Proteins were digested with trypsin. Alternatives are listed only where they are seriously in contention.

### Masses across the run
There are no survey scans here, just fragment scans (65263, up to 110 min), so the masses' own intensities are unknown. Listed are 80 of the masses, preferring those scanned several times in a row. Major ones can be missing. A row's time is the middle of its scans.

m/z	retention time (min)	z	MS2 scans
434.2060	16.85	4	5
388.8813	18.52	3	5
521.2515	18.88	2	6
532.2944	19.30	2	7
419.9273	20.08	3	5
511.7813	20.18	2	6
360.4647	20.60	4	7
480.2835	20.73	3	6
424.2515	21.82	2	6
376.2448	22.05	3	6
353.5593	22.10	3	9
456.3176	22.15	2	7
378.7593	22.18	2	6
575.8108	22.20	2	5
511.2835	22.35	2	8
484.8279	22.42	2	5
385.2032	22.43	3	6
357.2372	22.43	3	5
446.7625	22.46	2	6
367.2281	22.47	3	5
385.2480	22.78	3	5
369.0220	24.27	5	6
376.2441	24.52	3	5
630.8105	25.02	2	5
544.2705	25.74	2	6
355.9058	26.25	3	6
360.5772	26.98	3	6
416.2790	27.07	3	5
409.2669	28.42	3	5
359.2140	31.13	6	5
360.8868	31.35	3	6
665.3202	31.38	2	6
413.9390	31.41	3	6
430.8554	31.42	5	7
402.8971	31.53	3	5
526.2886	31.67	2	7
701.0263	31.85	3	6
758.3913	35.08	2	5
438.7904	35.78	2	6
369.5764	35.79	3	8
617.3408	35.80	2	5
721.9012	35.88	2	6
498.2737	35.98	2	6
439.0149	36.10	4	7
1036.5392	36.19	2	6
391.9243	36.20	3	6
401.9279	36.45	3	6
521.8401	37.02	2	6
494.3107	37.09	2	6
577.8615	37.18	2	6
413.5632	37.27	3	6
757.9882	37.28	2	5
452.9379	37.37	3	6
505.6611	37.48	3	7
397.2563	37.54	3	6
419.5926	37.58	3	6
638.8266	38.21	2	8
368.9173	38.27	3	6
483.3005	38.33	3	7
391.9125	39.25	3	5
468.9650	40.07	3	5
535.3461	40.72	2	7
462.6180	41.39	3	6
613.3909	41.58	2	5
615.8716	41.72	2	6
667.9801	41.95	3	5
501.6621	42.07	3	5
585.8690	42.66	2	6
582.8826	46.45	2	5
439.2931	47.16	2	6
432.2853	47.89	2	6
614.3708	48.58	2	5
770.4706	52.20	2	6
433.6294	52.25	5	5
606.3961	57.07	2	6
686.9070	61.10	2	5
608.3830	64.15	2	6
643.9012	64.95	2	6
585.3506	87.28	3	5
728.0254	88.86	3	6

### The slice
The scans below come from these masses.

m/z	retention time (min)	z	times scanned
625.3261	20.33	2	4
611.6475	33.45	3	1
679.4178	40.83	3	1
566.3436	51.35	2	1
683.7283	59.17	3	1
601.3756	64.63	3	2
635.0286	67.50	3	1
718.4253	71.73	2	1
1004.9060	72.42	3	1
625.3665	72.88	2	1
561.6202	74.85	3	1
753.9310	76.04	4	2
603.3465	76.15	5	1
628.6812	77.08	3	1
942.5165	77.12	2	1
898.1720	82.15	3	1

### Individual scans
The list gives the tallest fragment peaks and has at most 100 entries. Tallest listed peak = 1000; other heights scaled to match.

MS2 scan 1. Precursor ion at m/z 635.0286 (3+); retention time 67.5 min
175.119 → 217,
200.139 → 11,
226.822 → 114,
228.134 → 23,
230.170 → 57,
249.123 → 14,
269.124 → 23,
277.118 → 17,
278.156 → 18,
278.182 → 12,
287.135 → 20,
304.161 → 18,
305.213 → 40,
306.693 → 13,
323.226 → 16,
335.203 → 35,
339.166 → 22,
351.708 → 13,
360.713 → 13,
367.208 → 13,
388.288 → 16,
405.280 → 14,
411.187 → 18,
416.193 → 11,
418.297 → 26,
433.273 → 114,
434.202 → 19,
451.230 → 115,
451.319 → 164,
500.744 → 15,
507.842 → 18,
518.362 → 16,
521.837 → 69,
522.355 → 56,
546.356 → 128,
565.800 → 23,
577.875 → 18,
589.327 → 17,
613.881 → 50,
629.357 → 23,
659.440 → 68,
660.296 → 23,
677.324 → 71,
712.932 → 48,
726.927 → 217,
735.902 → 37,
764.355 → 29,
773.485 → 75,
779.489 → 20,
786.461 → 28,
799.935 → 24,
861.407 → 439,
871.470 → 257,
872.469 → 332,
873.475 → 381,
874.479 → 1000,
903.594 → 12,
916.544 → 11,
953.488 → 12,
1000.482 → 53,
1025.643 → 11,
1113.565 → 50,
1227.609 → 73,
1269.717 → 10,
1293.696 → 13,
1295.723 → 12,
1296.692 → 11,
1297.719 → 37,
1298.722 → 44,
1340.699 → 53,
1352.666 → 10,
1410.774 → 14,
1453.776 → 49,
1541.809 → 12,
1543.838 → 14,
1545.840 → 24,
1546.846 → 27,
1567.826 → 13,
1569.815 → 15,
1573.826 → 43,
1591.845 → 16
Ions assigned: 861.407 (y7), 726.927 (b10^2), 175.119 (y1), 546.356 (b2), 451.230 (y3), 433.273 (b1), 773.485 (b4), 1227.609 (y10-NH3), 677.324 (y5), 521.837 (b6^2), 659.440 (b3), 1340.699 (y11-NH3), 1000.482 (y8-NH3), 613.881 (b8^2), 1113.565 (y9-NH3), 1453.776 (y12-NH3), 305.213 (intact tag), 735.902 (y12^2), 764.355 (y6), 660.296 (y5-NH3), 565.800 (y9^2), 629.357 (prec-NH3^3), 339.166 (y5^2), 287.135 (y2-NH3), 434.202 (y3-NH3), 304.161 (y2), 411.187 (int(PSPE)), 518.362 (a2), 500.744 (y8-NH3^2), 405.280 (a1), 1025.643 (b6-NH3)
Interpretation: (tmtpro)-QLLNLRPSPEFER [99%]

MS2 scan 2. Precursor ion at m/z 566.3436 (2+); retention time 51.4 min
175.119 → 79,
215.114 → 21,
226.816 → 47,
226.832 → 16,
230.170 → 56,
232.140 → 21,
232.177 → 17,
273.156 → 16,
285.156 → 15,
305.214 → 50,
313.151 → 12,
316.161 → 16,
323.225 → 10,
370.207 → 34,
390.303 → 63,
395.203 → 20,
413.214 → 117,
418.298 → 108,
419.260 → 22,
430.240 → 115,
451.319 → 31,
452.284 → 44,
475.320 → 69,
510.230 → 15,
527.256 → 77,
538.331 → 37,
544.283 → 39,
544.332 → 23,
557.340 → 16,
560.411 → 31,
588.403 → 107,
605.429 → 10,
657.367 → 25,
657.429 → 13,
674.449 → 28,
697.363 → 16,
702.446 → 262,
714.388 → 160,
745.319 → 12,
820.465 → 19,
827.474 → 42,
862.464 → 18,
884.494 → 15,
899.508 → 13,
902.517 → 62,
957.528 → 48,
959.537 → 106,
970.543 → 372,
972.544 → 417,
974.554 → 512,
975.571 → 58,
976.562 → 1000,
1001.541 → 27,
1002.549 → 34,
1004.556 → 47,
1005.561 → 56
Ions assigned: 702.446 (b4), 714.388 (y7), 413.214 (y4-NH3), 430.240 (y4), 418.298 (b1), 588.403 (b3), 175.119 (y1), 527.256 (y5-NH3), 475.320 (b2), 390.303 (a1), 305.214 (intact tag), 544.283 (y5), 560.411 (a3), 674.449 (a4), 657.367 (y6), 232.140 (y2), 215.114 (y2-NH3), 316.161 (y3-NH3), 697.363 (y7-NH3), 557.340 (prec-H2O^2), 285.156 (int(GLN)), 313.151 (int(NPT))
Interpretation: (tmtpro)-IGLNPTGR [99%]

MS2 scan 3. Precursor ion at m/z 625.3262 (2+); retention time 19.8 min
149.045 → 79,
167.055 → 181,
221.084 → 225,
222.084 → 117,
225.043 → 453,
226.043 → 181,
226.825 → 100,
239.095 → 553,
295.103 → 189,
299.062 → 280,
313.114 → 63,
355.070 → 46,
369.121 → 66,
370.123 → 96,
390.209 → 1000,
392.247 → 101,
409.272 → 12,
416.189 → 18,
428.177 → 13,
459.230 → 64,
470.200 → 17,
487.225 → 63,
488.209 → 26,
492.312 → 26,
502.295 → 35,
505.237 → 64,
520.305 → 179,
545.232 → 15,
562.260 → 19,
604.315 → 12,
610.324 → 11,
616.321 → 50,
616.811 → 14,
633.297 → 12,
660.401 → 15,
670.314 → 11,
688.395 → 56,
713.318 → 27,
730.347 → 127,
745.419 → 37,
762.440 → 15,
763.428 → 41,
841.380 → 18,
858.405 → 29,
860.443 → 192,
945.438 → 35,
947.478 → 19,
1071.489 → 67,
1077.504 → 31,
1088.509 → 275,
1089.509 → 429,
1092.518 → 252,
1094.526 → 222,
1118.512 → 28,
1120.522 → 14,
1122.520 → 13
Ions assigned: 390.209 (y4), 860.443 (b6), 520.305 (b2), 730.347 (y8), 392.247 (b1), 505.237 (y5), 487.225 (y5-H2O), 688.395 (b4), 616.321 (prec-H2O^2), 745.419 (b5), 502.295 (b2-H2O), 858.405 (y9), 713.318 (y8-NH3), 488.209 (y5-NH3), 492.312 (a2), 562.260 (y6), 947.478 (b7), 841.380 (y9-NH3), 660.401 (a4), 545.232 (y6-NH3), 616.811 (prec-NH3^2), 428.177 (int(PAGN(deam)S)), 633.297 (y7)
Interpretation: (tmtpro)-SQPAGN(deam)SGAR [99%]

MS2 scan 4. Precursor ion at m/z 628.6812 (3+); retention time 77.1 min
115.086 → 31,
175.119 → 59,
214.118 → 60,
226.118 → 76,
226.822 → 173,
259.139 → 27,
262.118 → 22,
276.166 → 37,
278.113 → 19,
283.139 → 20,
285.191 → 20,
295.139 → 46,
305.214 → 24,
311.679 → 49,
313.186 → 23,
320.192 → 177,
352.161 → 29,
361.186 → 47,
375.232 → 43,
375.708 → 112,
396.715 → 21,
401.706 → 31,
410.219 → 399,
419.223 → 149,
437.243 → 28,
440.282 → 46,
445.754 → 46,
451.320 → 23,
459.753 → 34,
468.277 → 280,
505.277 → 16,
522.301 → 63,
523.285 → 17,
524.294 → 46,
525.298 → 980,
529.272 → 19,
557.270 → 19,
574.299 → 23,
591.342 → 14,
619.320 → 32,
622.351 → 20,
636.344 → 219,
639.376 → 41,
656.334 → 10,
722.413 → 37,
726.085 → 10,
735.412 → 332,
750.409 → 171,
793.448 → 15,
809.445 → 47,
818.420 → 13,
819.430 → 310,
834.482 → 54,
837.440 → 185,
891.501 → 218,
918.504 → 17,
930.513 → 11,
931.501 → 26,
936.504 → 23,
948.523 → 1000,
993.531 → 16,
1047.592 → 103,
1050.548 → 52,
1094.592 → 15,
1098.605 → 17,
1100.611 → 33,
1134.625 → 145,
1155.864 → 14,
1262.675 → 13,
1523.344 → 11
Ions assigned: 948.523 (y9), 525.298 (b2), 735.412 (y6), 819.430 (b5-H2O), 468.277 (b1), 636.344 (y5), 891.501 (y8), 837.440 (b5), 750.409 (b4), 1134.625 (y11), 1047.592 (y10), 226.118 (int(PQ)), 522.301 (y4), 214.118 (int(VN)), 175.119 (y1), 834.482 (y7), 1050.548 (b8), 361.186 (int(VNF)), 809.445 (a5), 440.282 (a1), 524.294 (y10^2), 375.232 (y3), 722.413 (a4), 276.166 (y2), 619.320 (y5-NH3), 259.139 (y2-NH3), 931.501 (y9-NH3), 305.214 (intact tag), 936.504 (b6), 313.186 (int(VVN)), 262.118 (int(NF)), 283.139 (int(GPQ)), 622.351 (b3), 918.504 (b6-H2O), 993.531 (b7), 505.277 (y4-NH3), 1262.675 (y12), 930.513 (y9-H2O)
Interpretation: (tmtpro)-YGPQSVGGVVNFVTR [99%]

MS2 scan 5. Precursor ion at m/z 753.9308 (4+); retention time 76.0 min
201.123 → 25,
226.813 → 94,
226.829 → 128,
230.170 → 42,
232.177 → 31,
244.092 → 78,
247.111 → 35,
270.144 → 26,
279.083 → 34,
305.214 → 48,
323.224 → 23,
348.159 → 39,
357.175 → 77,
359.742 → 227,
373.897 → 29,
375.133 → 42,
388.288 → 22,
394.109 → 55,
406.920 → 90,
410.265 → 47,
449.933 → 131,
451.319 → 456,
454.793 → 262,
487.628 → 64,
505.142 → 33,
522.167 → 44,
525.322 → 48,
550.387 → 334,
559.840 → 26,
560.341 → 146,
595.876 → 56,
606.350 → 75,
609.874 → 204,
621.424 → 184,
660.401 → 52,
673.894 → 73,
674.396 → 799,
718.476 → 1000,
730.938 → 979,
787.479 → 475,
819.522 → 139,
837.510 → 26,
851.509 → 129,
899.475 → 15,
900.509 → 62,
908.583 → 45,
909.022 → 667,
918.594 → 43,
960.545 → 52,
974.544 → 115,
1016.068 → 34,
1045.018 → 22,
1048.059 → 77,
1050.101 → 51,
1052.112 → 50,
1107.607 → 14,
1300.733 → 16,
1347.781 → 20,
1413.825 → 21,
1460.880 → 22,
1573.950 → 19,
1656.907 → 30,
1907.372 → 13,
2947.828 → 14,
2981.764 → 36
Ions assigned: 718.476 (y4), 730.938 (b8^2), 674.396 (b7^2), 909.022 (b11^2), 787.479 (b9^2), 451.319 (y1), 550.387 (y2), 454.793 (b3^2), 359.742 (y4^2), 609.874 (b6^2), 621.424 (y3), 560.341 (b5^2), 819.522 (y5), 851.509 (b10^2), 974.544 (b12^2), 244.092 (int(QD)), 357.175 (int(IQD)), 1048.059 (b13^2), 900.509 (b11-NH3^2), 394.109 (int(DMM(ox))), 305.214 (intact tag), 410.265 (y5^2), 908.583 (b3), 522.167 (int(QDMM(ox))), 918.594 (y6), 375.133 (int(QDM)), 348.159 (int(M(ox)VT)), 247.111 (int(M(ox)V)), 279.083 (int(MM(ox))), 270.144 (int(TPA)), 201.123 (int(VT)), 1460.880 (b8), 1347.781 (b7), 1573.950 (b9)
Interpretation: (tmtpro)-GNK(tmtpro)PNVELIQDMM(ox)VTPAVK(tmtpro) [85%]; else (tmtpro)-GNK(tmtpro)PNVELIQDM(ox)MVTPAVK(tmtpro) [15%]

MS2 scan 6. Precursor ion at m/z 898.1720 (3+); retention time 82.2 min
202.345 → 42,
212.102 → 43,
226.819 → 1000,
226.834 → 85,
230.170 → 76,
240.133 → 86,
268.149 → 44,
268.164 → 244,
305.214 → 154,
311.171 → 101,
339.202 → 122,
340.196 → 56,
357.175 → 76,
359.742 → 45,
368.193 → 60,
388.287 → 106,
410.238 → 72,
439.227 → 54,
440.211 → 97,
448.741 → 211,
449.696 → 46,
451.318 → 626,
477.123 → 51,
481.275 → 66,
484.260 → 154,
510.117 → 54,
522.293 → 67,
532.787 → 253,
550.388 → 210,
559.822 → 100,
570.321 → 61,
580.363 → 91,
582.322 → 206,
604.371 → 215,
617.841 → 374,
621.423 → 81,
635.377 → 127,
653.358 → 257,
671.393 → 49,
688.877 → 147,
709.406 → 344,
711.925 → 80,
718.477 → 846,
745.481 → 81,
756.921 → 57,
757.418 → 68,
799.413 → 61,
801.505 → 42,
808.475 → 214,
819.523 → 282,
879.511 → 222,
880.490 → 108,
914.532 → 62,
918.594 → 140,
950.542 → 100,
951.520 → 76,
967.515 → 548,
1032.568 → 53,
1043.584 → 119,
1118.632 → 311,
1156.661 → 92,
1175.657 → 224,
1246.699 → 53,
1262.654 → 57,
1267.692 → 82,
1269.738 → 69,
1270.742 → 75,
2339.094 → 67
Against scan 5, the neutral mass is about 320.20 Da lighter. Recurring here: scan 5's y1, y2, y3, y4, y4^2, y5 and y6.
Ions assigned: 718.477 (y4), 451.318 (y1), 819.523 (y5), 268.164 (int(PAV)), 604.371 (b3), 550.388 (y2), 582.322 (y8-NH3^2), 305.214 (intact tag), 918.594 (y6), 635.377 (b9^2), 1043.584 (b7), 311.171 (int(PNV)), 440.211 (int(PNVE)), 1156.661 (b8), 621.423 (y3), 357.175 (int(IQD)), 1270.742 (b9 isotope), 1269.738 (b9), 757.418 (b11^2 isotope), 522.293 (b7^2), 914.532 (b6), 570.321 (b8-NH3^2), 756.921 (b11^2), 359.742 (y4^2), 801.505 (y5-H2O)
Interpretation: GNK(tmtpro)PNVELIQDMMVTPAVK(tmtpro) [99%]

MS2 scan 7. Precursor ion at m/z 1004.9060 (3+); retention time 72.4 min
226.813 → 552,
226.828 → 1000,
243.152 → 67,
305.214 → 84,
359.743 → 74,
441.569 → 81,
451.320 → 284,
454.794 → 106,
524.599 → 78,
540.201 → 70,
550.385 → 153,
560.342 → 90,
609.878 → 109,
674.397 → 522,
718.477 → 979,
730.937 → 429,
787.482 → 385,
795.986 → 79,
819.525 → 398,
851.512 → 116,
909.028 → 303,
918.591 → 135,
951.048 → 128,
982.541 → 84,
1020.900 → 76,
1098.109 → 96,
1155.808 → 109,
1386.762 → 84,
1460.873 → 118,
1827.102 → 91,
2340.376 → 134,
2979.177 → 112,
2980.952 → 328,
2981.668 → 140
The same neutral mass as scan 5, in a different charge state, but 4 min earlier. A modification may sit on another residue here, which would move the fragments between the two sites. The peaks in common include scan 5's b10^2, b11^2, y1, y2, y4, y4^2, y5 and y6.
Ions assigned: 718.477 (y4), 674.397 (b7^2), 730.937 (b8^2), 819.525 (y5), 787.482 (b9^2), 909.028 (b11^2), 451.320 (y1), 550.385 (y2), 918.591 (y6), 1460.873 (b8), 851.512 (b10^2), 609.878 (b6^2), 454.794 (b3^2), 560.342 (b5^2), 982.541 (b12^2), 305.214 (intact tag), 359.743 (y4^2)
Interpretation: (tmtpro)-GNK(tmtpro)PNVELIQDM(ox)MVTPAVK(tmtpro) [90%]; else (tmtpro)-GNK(tmtpro)PNVELIQDMM(ox)VTPAVK(tmtpro) [10%]

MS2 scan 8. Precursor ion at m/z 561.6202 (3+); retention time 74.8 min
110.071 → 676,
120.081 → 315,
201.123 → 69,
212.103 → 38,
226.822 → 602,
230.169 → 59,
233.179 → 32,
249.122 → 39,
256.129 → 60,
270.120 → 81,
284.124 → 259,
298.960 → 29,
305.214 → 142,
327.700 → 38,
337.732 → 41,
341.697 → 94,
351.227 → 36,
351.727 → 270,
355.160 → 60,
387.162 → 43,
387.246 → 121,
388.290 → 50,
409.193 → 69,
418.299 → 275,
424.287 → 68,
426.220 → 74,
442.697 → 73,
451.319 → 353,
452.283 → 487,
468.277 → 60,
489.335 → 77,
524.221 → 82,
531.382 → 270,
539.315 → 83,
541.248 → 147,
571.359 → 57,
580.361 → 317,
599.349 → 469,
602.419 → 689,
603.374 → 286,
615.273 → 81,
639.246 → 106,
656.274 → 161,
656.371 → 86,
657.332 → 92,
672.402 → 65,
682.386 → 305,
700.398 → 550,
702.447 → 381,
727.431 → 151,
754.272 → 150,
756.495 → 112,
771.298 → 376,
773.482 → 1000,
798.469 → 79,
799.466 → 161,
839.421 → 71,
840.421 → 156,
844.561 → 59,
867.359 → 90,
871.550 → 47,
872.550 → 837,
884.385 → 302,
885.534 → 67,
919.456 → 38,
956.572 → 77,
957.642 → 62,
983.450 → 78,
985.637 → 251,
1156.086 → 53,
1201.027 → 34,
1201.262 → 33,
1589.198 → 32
Ions assigned: 110.071 (H immonium), 700.398 (b3), 452.283 (b1), 599.349 (b2), 771.298 (y6), 120.081 (F immonium), 682.386 (b3-H2O), 884.385 (y7), 656.274 (y5), 799.466 (b4), 754.272 (y6-NH3), 541.248 (y4), 305.214 (intact tag), 639.246 (y5-NH3), 867.359 (y7-NH3), 524.221 (y4-NH3), 270.120 (y2), 983.450 (y8), 426.220 (y3), 442.697 (y7^2), 409.193 (y3-NH3), 424.287 (a1), 672.402 (a3), 571.359 (a2), 387.162 (int(DDR))
Interpretation: (tmtpro)-FFTVLDDDRHN [99%]

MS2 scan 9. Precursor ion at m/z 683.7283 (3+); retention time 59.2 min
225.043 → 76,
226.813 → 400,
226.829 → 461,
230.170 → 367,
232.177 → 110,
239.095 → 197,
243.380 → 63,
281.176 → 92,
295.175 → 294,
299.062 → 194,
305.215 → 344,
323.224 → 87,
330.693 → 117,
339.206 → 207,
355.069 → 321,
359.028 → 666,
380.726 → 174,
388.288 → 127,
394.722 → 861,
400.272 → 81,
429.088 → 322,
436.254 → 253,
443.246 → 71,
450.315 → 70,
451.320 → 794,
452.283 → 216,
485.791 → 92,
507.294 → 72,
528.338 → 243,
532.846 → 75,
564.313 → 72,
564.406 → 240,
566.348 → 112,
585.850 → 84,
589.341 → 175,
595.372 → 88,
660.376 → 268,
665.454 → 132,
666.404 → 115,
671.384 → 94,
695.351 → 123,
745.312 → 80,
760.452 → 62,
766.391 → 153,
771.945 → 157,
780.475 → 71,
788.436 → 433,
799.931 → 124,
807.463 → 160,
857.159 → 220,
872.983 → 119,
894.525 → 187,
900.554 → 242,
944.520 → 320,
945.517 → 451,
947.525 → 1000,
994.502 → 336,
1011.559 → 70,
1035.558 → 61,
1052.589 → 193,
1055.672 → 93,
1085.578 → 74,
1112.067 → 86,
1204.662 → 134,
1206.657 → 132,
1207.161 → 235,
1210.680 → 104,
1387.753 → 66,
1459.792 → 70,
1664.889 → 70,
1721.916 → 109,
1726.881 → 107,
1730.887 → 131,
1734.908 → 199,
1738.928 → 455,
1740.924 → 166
Ions assigned: 451.320 (y1), 305.215 (intact tag), 994.502 (b7), 436.254 (b1), 528.338 (y4^2), 807.463 (y10^2), 771.945 (y9^2), 766.391 (b5), 799.931 (b10^2), 695.351 (b4), 566.348 (y2), 1055.672 (y4), 585.850 (y5^2), 564.313 (b3), 507.294 (b2)
Interpretation: (tmtpro)-MAGMAIDGK(tmtpro)DK(tmtpro) [99%]

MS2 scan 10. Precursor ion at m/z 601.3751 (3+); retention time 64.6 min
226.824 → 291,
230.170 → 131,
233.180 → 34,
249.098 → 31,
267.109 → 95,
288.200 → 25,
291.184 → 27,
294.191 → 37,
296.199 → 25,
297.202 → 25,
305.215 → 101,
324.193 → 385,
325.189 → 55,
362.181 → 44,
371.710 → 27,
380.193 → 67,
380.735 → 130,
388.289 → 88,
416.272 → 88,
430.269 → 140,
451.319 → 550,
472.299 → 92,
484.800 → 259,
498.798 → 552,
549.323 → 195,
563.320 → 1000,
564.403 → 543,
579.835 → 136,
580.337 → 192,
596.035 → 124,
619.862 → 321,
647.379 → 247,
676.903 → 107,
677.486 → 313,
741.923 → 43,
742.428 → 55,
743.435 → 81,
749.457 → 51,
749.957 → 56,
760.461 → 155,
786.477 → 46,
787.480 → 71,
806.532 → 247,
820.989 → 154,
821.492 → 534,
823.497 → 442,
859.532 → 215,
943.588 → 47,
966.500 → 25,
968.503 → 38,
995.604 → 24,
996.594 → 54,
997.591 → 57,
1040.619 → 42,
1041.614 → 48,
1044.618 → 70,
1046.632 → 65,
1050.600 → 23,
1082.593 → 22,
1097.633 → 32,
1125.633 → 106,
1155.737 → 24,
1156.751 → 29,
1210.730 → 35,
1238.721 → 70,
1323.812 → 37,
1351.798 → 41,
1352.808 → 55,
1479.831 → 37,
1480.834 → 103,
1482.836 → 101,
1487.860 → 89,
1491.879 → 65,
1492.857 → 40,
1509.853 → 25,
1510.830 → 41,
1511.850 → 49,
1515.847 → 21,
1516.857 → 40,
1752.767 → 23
Ions assigned: 563.320 (b7^2), 498.798 (b6^2), 451.319 (y1), 564.403 (y2), 324.193 (b3^2), 619.862 (b8^2), 677.486 (y3), 647.379 (b3), 806.532 (y4), 859.532 (b5), 760.461 (b4), 430.269 (b5^2), 380.735 (b4^2), 1125.633 (b7), 305.215 (intact tag), 267.109 (int(HE)), 472.299 (y5^2), 743.435 (b4-NH3), 1238.721 (b8), 380.193 (int(HEI)), 997.591 (b6 isotope), 1352.808 (b9 isotope), 996.594 (b6), 943.588 (y5), 362.181 (int(HEI-H2O)), 1351.798 (b9), 1323.812 (a9), 1097.633 (a7), 249.098 (int(HE-H2O)), 1155.737 (y7)
Interpretation: (tmtpro)-RADLVHEILK(tmtpro) [99%]

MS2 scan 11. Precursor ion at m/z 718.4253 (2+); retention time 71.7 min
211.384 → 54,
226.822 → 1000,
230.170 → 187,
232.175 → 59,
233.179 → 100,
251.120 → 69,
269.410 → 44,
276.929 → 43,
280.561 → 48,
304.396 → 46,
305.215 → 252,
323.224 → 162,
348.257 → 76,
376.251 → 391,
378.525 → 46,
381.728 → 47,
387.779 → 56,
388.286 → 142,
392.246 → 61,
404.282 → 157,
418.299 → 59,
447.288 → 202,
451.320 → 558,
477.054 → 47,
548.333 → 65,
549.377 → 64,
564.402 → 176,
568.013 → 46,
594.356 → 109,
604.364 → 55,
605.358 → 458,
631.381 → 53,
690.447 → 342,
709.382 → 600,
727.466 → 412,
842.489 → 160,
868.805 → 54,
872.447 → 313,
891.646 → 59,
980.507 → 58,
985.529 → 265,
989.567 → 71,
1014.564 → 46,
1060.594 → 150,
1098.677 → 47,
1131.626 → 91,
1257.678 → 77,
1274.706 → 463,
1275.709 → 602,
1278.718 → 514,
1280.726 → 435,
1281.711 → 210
Ions assigned: 709.382 (b4), 451.320 (y1), 727.466 (y3), 376.251 (b1), 872.447 (b5), 985.529 (b6), 305.215 (intact tag), 447.288 (b2), 564.402 (y2), 842.489 (y4), 1060.594 (y6), 594.356 (b3), 348.257 (a1), 989.567 (y5)
Interpretation: (tmtpro)-AAFDYLK(tmtpro) [99%]

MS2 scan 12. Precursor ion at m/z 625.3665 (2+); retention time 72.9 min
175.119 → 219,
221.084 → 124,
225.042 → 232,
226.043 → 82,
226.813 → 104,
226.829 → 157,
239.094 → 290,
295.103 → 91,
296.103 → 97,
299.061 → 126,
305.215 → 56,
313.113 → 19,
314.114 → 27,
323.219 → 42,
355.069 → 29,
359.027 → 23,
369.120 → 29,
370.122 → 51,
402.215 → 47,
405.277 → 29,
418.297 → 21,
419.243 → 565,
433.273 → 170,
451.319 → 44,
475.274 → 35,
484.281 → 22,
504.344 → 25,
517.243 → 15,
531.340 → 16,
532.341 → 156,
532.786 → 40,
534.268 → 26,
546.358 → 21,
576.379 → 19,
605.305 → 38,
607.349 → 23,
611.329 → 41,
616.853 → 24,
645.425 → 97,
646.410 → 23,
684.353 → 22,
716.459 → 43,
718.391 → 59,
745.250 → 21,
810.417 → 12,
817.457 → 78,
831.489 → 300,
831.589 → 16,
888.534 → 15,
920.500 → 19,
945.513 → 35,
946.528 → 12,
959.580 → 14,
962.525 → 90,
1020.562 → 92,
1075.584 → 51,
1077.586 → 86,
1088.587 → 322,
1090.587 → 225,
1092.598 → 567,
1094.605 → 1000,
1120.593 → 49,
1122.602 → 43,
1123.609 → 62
Ions assigned: 419.243 (y3), 831.489 (b5), 175.119 (y1), 433.273 (b1), 532.341 (b2), 645.425 (b3), 962.525 (b6), 817.457 (y7), 718.391 (y6), 305.215 (intact tag), 402.215 (y3-NH3), 716.459 (b4), 605.305 (y5), 405.277 (a1), 534.268 (y4), 504.344 (a2), 616.853 (prec-NH3^2), 517.243 (y4-NH3)
Interpretation: (tmtpro)-QVIADMLR [99%]

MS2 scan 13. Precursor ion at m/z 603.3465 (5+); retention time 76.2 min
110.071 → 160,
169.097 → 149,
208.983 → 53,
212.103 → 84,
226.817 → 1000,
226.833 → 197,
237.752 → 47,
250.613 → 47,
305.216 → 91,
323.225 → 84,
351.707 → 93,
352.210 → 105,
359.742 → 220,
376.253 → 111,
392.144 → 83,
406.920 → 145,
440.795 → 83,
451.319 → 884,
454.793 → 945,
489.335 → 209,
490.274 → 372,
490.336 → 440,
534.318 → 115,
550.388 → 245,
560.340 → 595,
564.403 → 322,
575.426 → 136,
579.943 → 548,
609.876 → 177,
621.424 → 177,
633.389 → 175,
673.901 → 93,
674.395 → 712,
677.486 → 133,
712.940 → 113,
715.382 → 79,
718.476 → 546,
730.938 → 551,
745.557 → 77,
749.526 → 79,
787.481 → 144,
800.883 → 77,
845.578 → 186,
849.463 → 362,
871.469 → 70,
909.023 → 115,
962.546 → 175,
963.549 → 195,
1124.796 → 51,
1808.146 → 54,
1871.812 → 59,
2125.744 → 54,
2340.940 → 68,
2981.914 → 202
The same neutral mass as scan 7, at another charge, but 4 min later. A modification may sit on another residue here, which would move the fragments between the two sites. Recurring here: that scan's b7^2, b8^2, b9^2, b11^2, y1, y2, y4 and y4^2.
Ions assigned: 454.793 (b3^2), 451.319 (y1), 674.395 (b7^2), 560.340 (b5^2), 730.938 (b8^2), 718.476 (y4), 550.388 (y2), 359.742 (y4^2), 621.424 (y3), 609.876 (b6^2), 169.097 (int(PA)), 787.481 (b9^2), 909.023 (b11^2), 305.216 (intact tag), 212.103 (int(PN))
Interpretation: (tmtpro)-GNK(tmtpro)PNVELIQDMM(ox)VTPAVK(tmtpro) [50%]; else (tmtpro)-GNK(tmtpro)PNVELIQDM(ox)MVTPAVK(tmtpro) [45%]
Probable second peptide in the scan: (tmtpro)-TQVSELPAIIK(tmtpro) (3+), giving 534.318 (b2), 564.403 (y2), 633.389 (b3), 677.486 (y3), 845.578 (y5), 849.463 (b5), 962.546 (b6)

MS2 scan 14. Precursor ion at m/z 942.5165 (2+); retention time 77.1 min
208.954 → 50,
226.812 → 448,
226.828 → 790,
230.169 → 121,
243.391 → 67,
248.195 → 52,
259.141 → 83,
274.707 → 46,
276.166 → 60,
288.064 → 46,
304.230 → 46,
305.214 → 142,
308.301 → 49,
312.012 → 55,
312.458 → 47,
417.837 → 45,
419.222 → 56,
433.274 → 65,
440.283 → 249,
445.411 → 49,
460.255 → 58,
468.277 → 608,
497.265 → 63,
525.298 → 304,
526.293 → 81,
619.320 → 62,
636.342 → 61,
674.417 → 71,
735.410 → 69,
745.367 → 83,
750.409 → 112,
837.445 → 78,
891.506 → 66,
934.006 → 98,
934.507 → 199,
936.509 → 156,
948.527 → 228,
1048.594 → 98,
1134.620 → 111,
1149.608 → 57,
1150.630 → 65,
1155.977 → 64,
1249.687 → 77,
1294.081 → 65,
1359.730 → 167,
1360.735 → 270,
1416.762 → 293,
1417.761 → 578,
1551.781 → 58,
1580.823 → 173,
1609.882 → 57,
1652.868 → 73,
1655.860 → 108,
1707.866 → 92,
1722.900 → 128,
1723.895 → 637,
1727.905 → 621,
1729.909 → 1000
The same neutral mass as scan 4, at another charge and at about the same time. Recurring here: scan 4's b5, b6, y2, y5, y6, y8, y9 and y11.
Ions assigned: 468.277 (b1), 525.298 (b2), 1416.762 (y14), 1360.735 (y13 isotope), 440.283 (a1), 948.527 (y9), 934.507 (prec-NH3^2 isotope), 1359.730 (y13), 936.509 (b6), 305.214 (intact tag), 750.409 (b4), 1134.620 (y11), 934.006 (prec-NH3^2), 259.141 (y2-NH3), 837.445 (b5), 735.410 (y6), 891.506 (y8), 619.320 (y5-NH3), 636.342 (y5), 276.166 (y2), 460.255 (int(VVNF)), 1149.608 (b9)
Interpretation: (tmtpro)-YGPQSVGGVVNFVTR [99%]

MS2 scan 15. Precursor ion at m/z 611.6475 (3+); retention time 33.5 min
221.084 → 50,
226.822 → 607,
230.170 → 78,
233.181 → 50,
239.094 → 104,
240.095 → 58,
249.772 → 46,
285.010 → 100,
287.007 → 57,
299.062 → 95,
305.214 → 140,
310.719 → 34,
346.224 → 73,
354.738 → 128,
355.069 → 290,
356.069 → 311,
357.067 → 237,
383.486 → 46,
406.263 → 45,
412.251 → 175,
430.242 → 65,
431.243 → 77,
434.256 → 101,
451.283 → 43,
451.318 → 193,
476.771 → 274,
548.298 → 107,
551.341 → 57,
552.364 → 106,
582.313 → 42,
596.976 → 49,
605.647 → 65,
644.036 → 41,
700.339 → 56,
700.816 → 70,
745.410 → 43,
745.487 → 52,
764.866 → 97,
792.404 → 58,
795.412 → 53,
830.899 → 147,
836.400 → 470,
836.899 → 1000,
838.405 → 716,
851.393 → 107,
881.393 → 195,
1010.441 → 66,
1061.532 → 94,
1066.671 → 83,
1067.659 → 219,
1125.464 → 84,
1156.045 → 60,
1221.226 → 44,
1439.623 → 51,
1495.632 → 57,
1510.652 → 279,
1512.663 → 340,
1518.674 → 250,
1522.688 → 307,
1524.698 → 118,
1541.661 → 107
Ions assigned: 476.771 (y5^2), 881.393 (b5), 451.318 (y1), 412.251 (y4^2), 305.214 (intact tag), 354.738 (y3^2), 548.298 (b2), 552.364 (y2), 434.256 (b1), 1125.464 (b7), 346.224 (y3-NH3^2), 1010.441 (b6), 605.647 (prec-H2O^3), 700.339 (y9^2), 406.263 (a1)
Interpretation: (tmtpro)-ENMSDEDRTK(tmtpro) [99%]

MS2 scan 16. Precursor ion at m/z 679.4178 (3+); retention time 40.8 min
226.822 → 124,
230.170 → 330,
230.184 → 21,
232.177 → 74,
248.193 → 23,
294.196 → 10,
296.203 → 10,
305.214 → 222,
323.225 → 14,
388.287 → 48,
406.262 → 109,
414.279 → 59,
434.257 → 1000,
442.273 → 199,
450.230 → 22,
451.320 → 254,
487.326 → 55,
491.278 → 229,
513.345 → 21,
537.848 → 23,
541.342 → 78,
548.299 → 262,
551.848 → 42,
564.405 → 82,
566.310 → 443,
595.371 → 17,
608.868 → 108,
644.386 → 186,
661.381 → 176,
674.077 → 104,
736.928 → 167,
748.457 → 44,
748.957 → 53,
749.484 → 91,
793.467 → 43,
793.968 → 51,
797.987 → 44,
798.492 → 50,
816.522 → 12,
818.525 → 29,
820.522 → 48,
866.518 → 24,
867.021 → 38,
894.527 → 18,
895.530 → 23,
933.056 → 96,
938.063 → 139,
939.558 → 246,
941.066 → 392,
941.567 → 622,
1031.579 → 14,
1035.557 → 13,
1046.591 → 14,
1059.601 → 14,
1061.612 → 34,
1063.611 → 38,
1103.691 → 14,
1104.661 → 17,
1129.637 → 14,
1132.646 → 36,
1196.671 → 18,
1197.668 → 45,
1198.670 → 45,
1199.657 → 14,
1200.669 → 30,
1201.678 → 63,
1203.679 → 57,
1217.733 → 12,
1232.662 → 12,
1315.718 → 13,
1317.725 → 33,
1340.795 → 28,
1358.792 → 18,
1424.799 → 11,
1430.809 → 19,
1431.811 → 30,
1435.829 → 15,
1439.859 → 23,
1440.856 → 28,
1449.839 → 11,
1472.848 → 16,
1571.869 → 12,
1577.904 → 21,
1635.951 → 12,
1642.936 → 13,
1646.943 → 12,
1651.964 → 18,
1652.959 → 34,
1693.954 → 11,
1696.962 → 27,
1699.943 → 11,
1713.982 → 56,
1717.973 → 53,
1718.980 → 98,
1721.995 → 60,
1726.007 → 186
Ions assigned: 451.320 (y1), 305.214 (intact tag), 442.273 (b1), 644.386 (b6^2), 736.928 (b8^2), 608.868 (b5^2), 749.484 (y4), 564.405 (y2), 541.342 (b2), 414.279 (a1), 487.326 (b3^2), 748.957 (y8^2 isotope), 793.968 (b9^2 isotope), 798.492 (y9^2 isotope), 820.522 (y5), 748.457 (y8^2), 797.987 (y9^2), 793.467 (b9^2), 551.848 (b4^2), 1063.611 (y7), 1340.795 (b7-H2O), 513.345 (a2), 1358.792 (b7), 1472.848 (b8)
Interpretation: (tmtpro)-HVK(tmtpro)ENAANIK(tmtpro) [99%]

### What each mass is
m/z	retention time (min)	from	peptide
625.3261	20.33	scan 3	(tmtpro)-SQPAGN(deam)SGAR
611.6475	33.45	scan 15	(tmtpro)-ENMSDEDRTK(tmtpro)
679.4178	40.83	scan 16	(tmtpro)-HVK(tmtpro)ENAANIK(tmtpro)
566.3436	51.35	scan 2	(tmtpro)-IGLNPTGR
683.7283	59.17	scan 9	(tmtpro)-MAGMAIDGK(tmtpro)DK(tmtpro)
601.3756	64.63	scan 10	(tmtpro)-RADLVHEILK(tmtpro)
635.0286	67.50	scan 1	(tmtpro)-QLLNLRPSPEFER
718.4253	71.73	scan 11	(tmtpro)-AAFDYLK(tmtpro)
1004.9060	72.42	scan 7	(tmtpro)-GNK(tmtpro)PNVELIQDM(ox)MVTPAVK(tmtpro) (site uncertain)
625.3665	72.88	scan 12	(tmtpro)-QVIADMLR
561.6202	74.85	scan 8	(tmtpro)-FFTVLDDDRHN
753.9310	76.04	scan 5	(tmtpro)-GNK(tmtpro)PNVELIQDMM(ox)VTPAVK(tmtpro) (site uncertain)
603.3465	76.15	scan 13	(tmtpro)-GNK(tmtpro)PNVELIQDMM(ox)VTPAVK(tmtpro) (site uncertain)
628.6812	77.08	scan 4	(tmtpro)-YGPQSVGGVVNFVTR
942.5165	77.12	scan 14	(tmtpro)-YGPQSVGGVVNFVTR
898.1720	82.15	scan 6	GNK(tmtpro)PNVELIQDMMVTPAVK(tmtpro)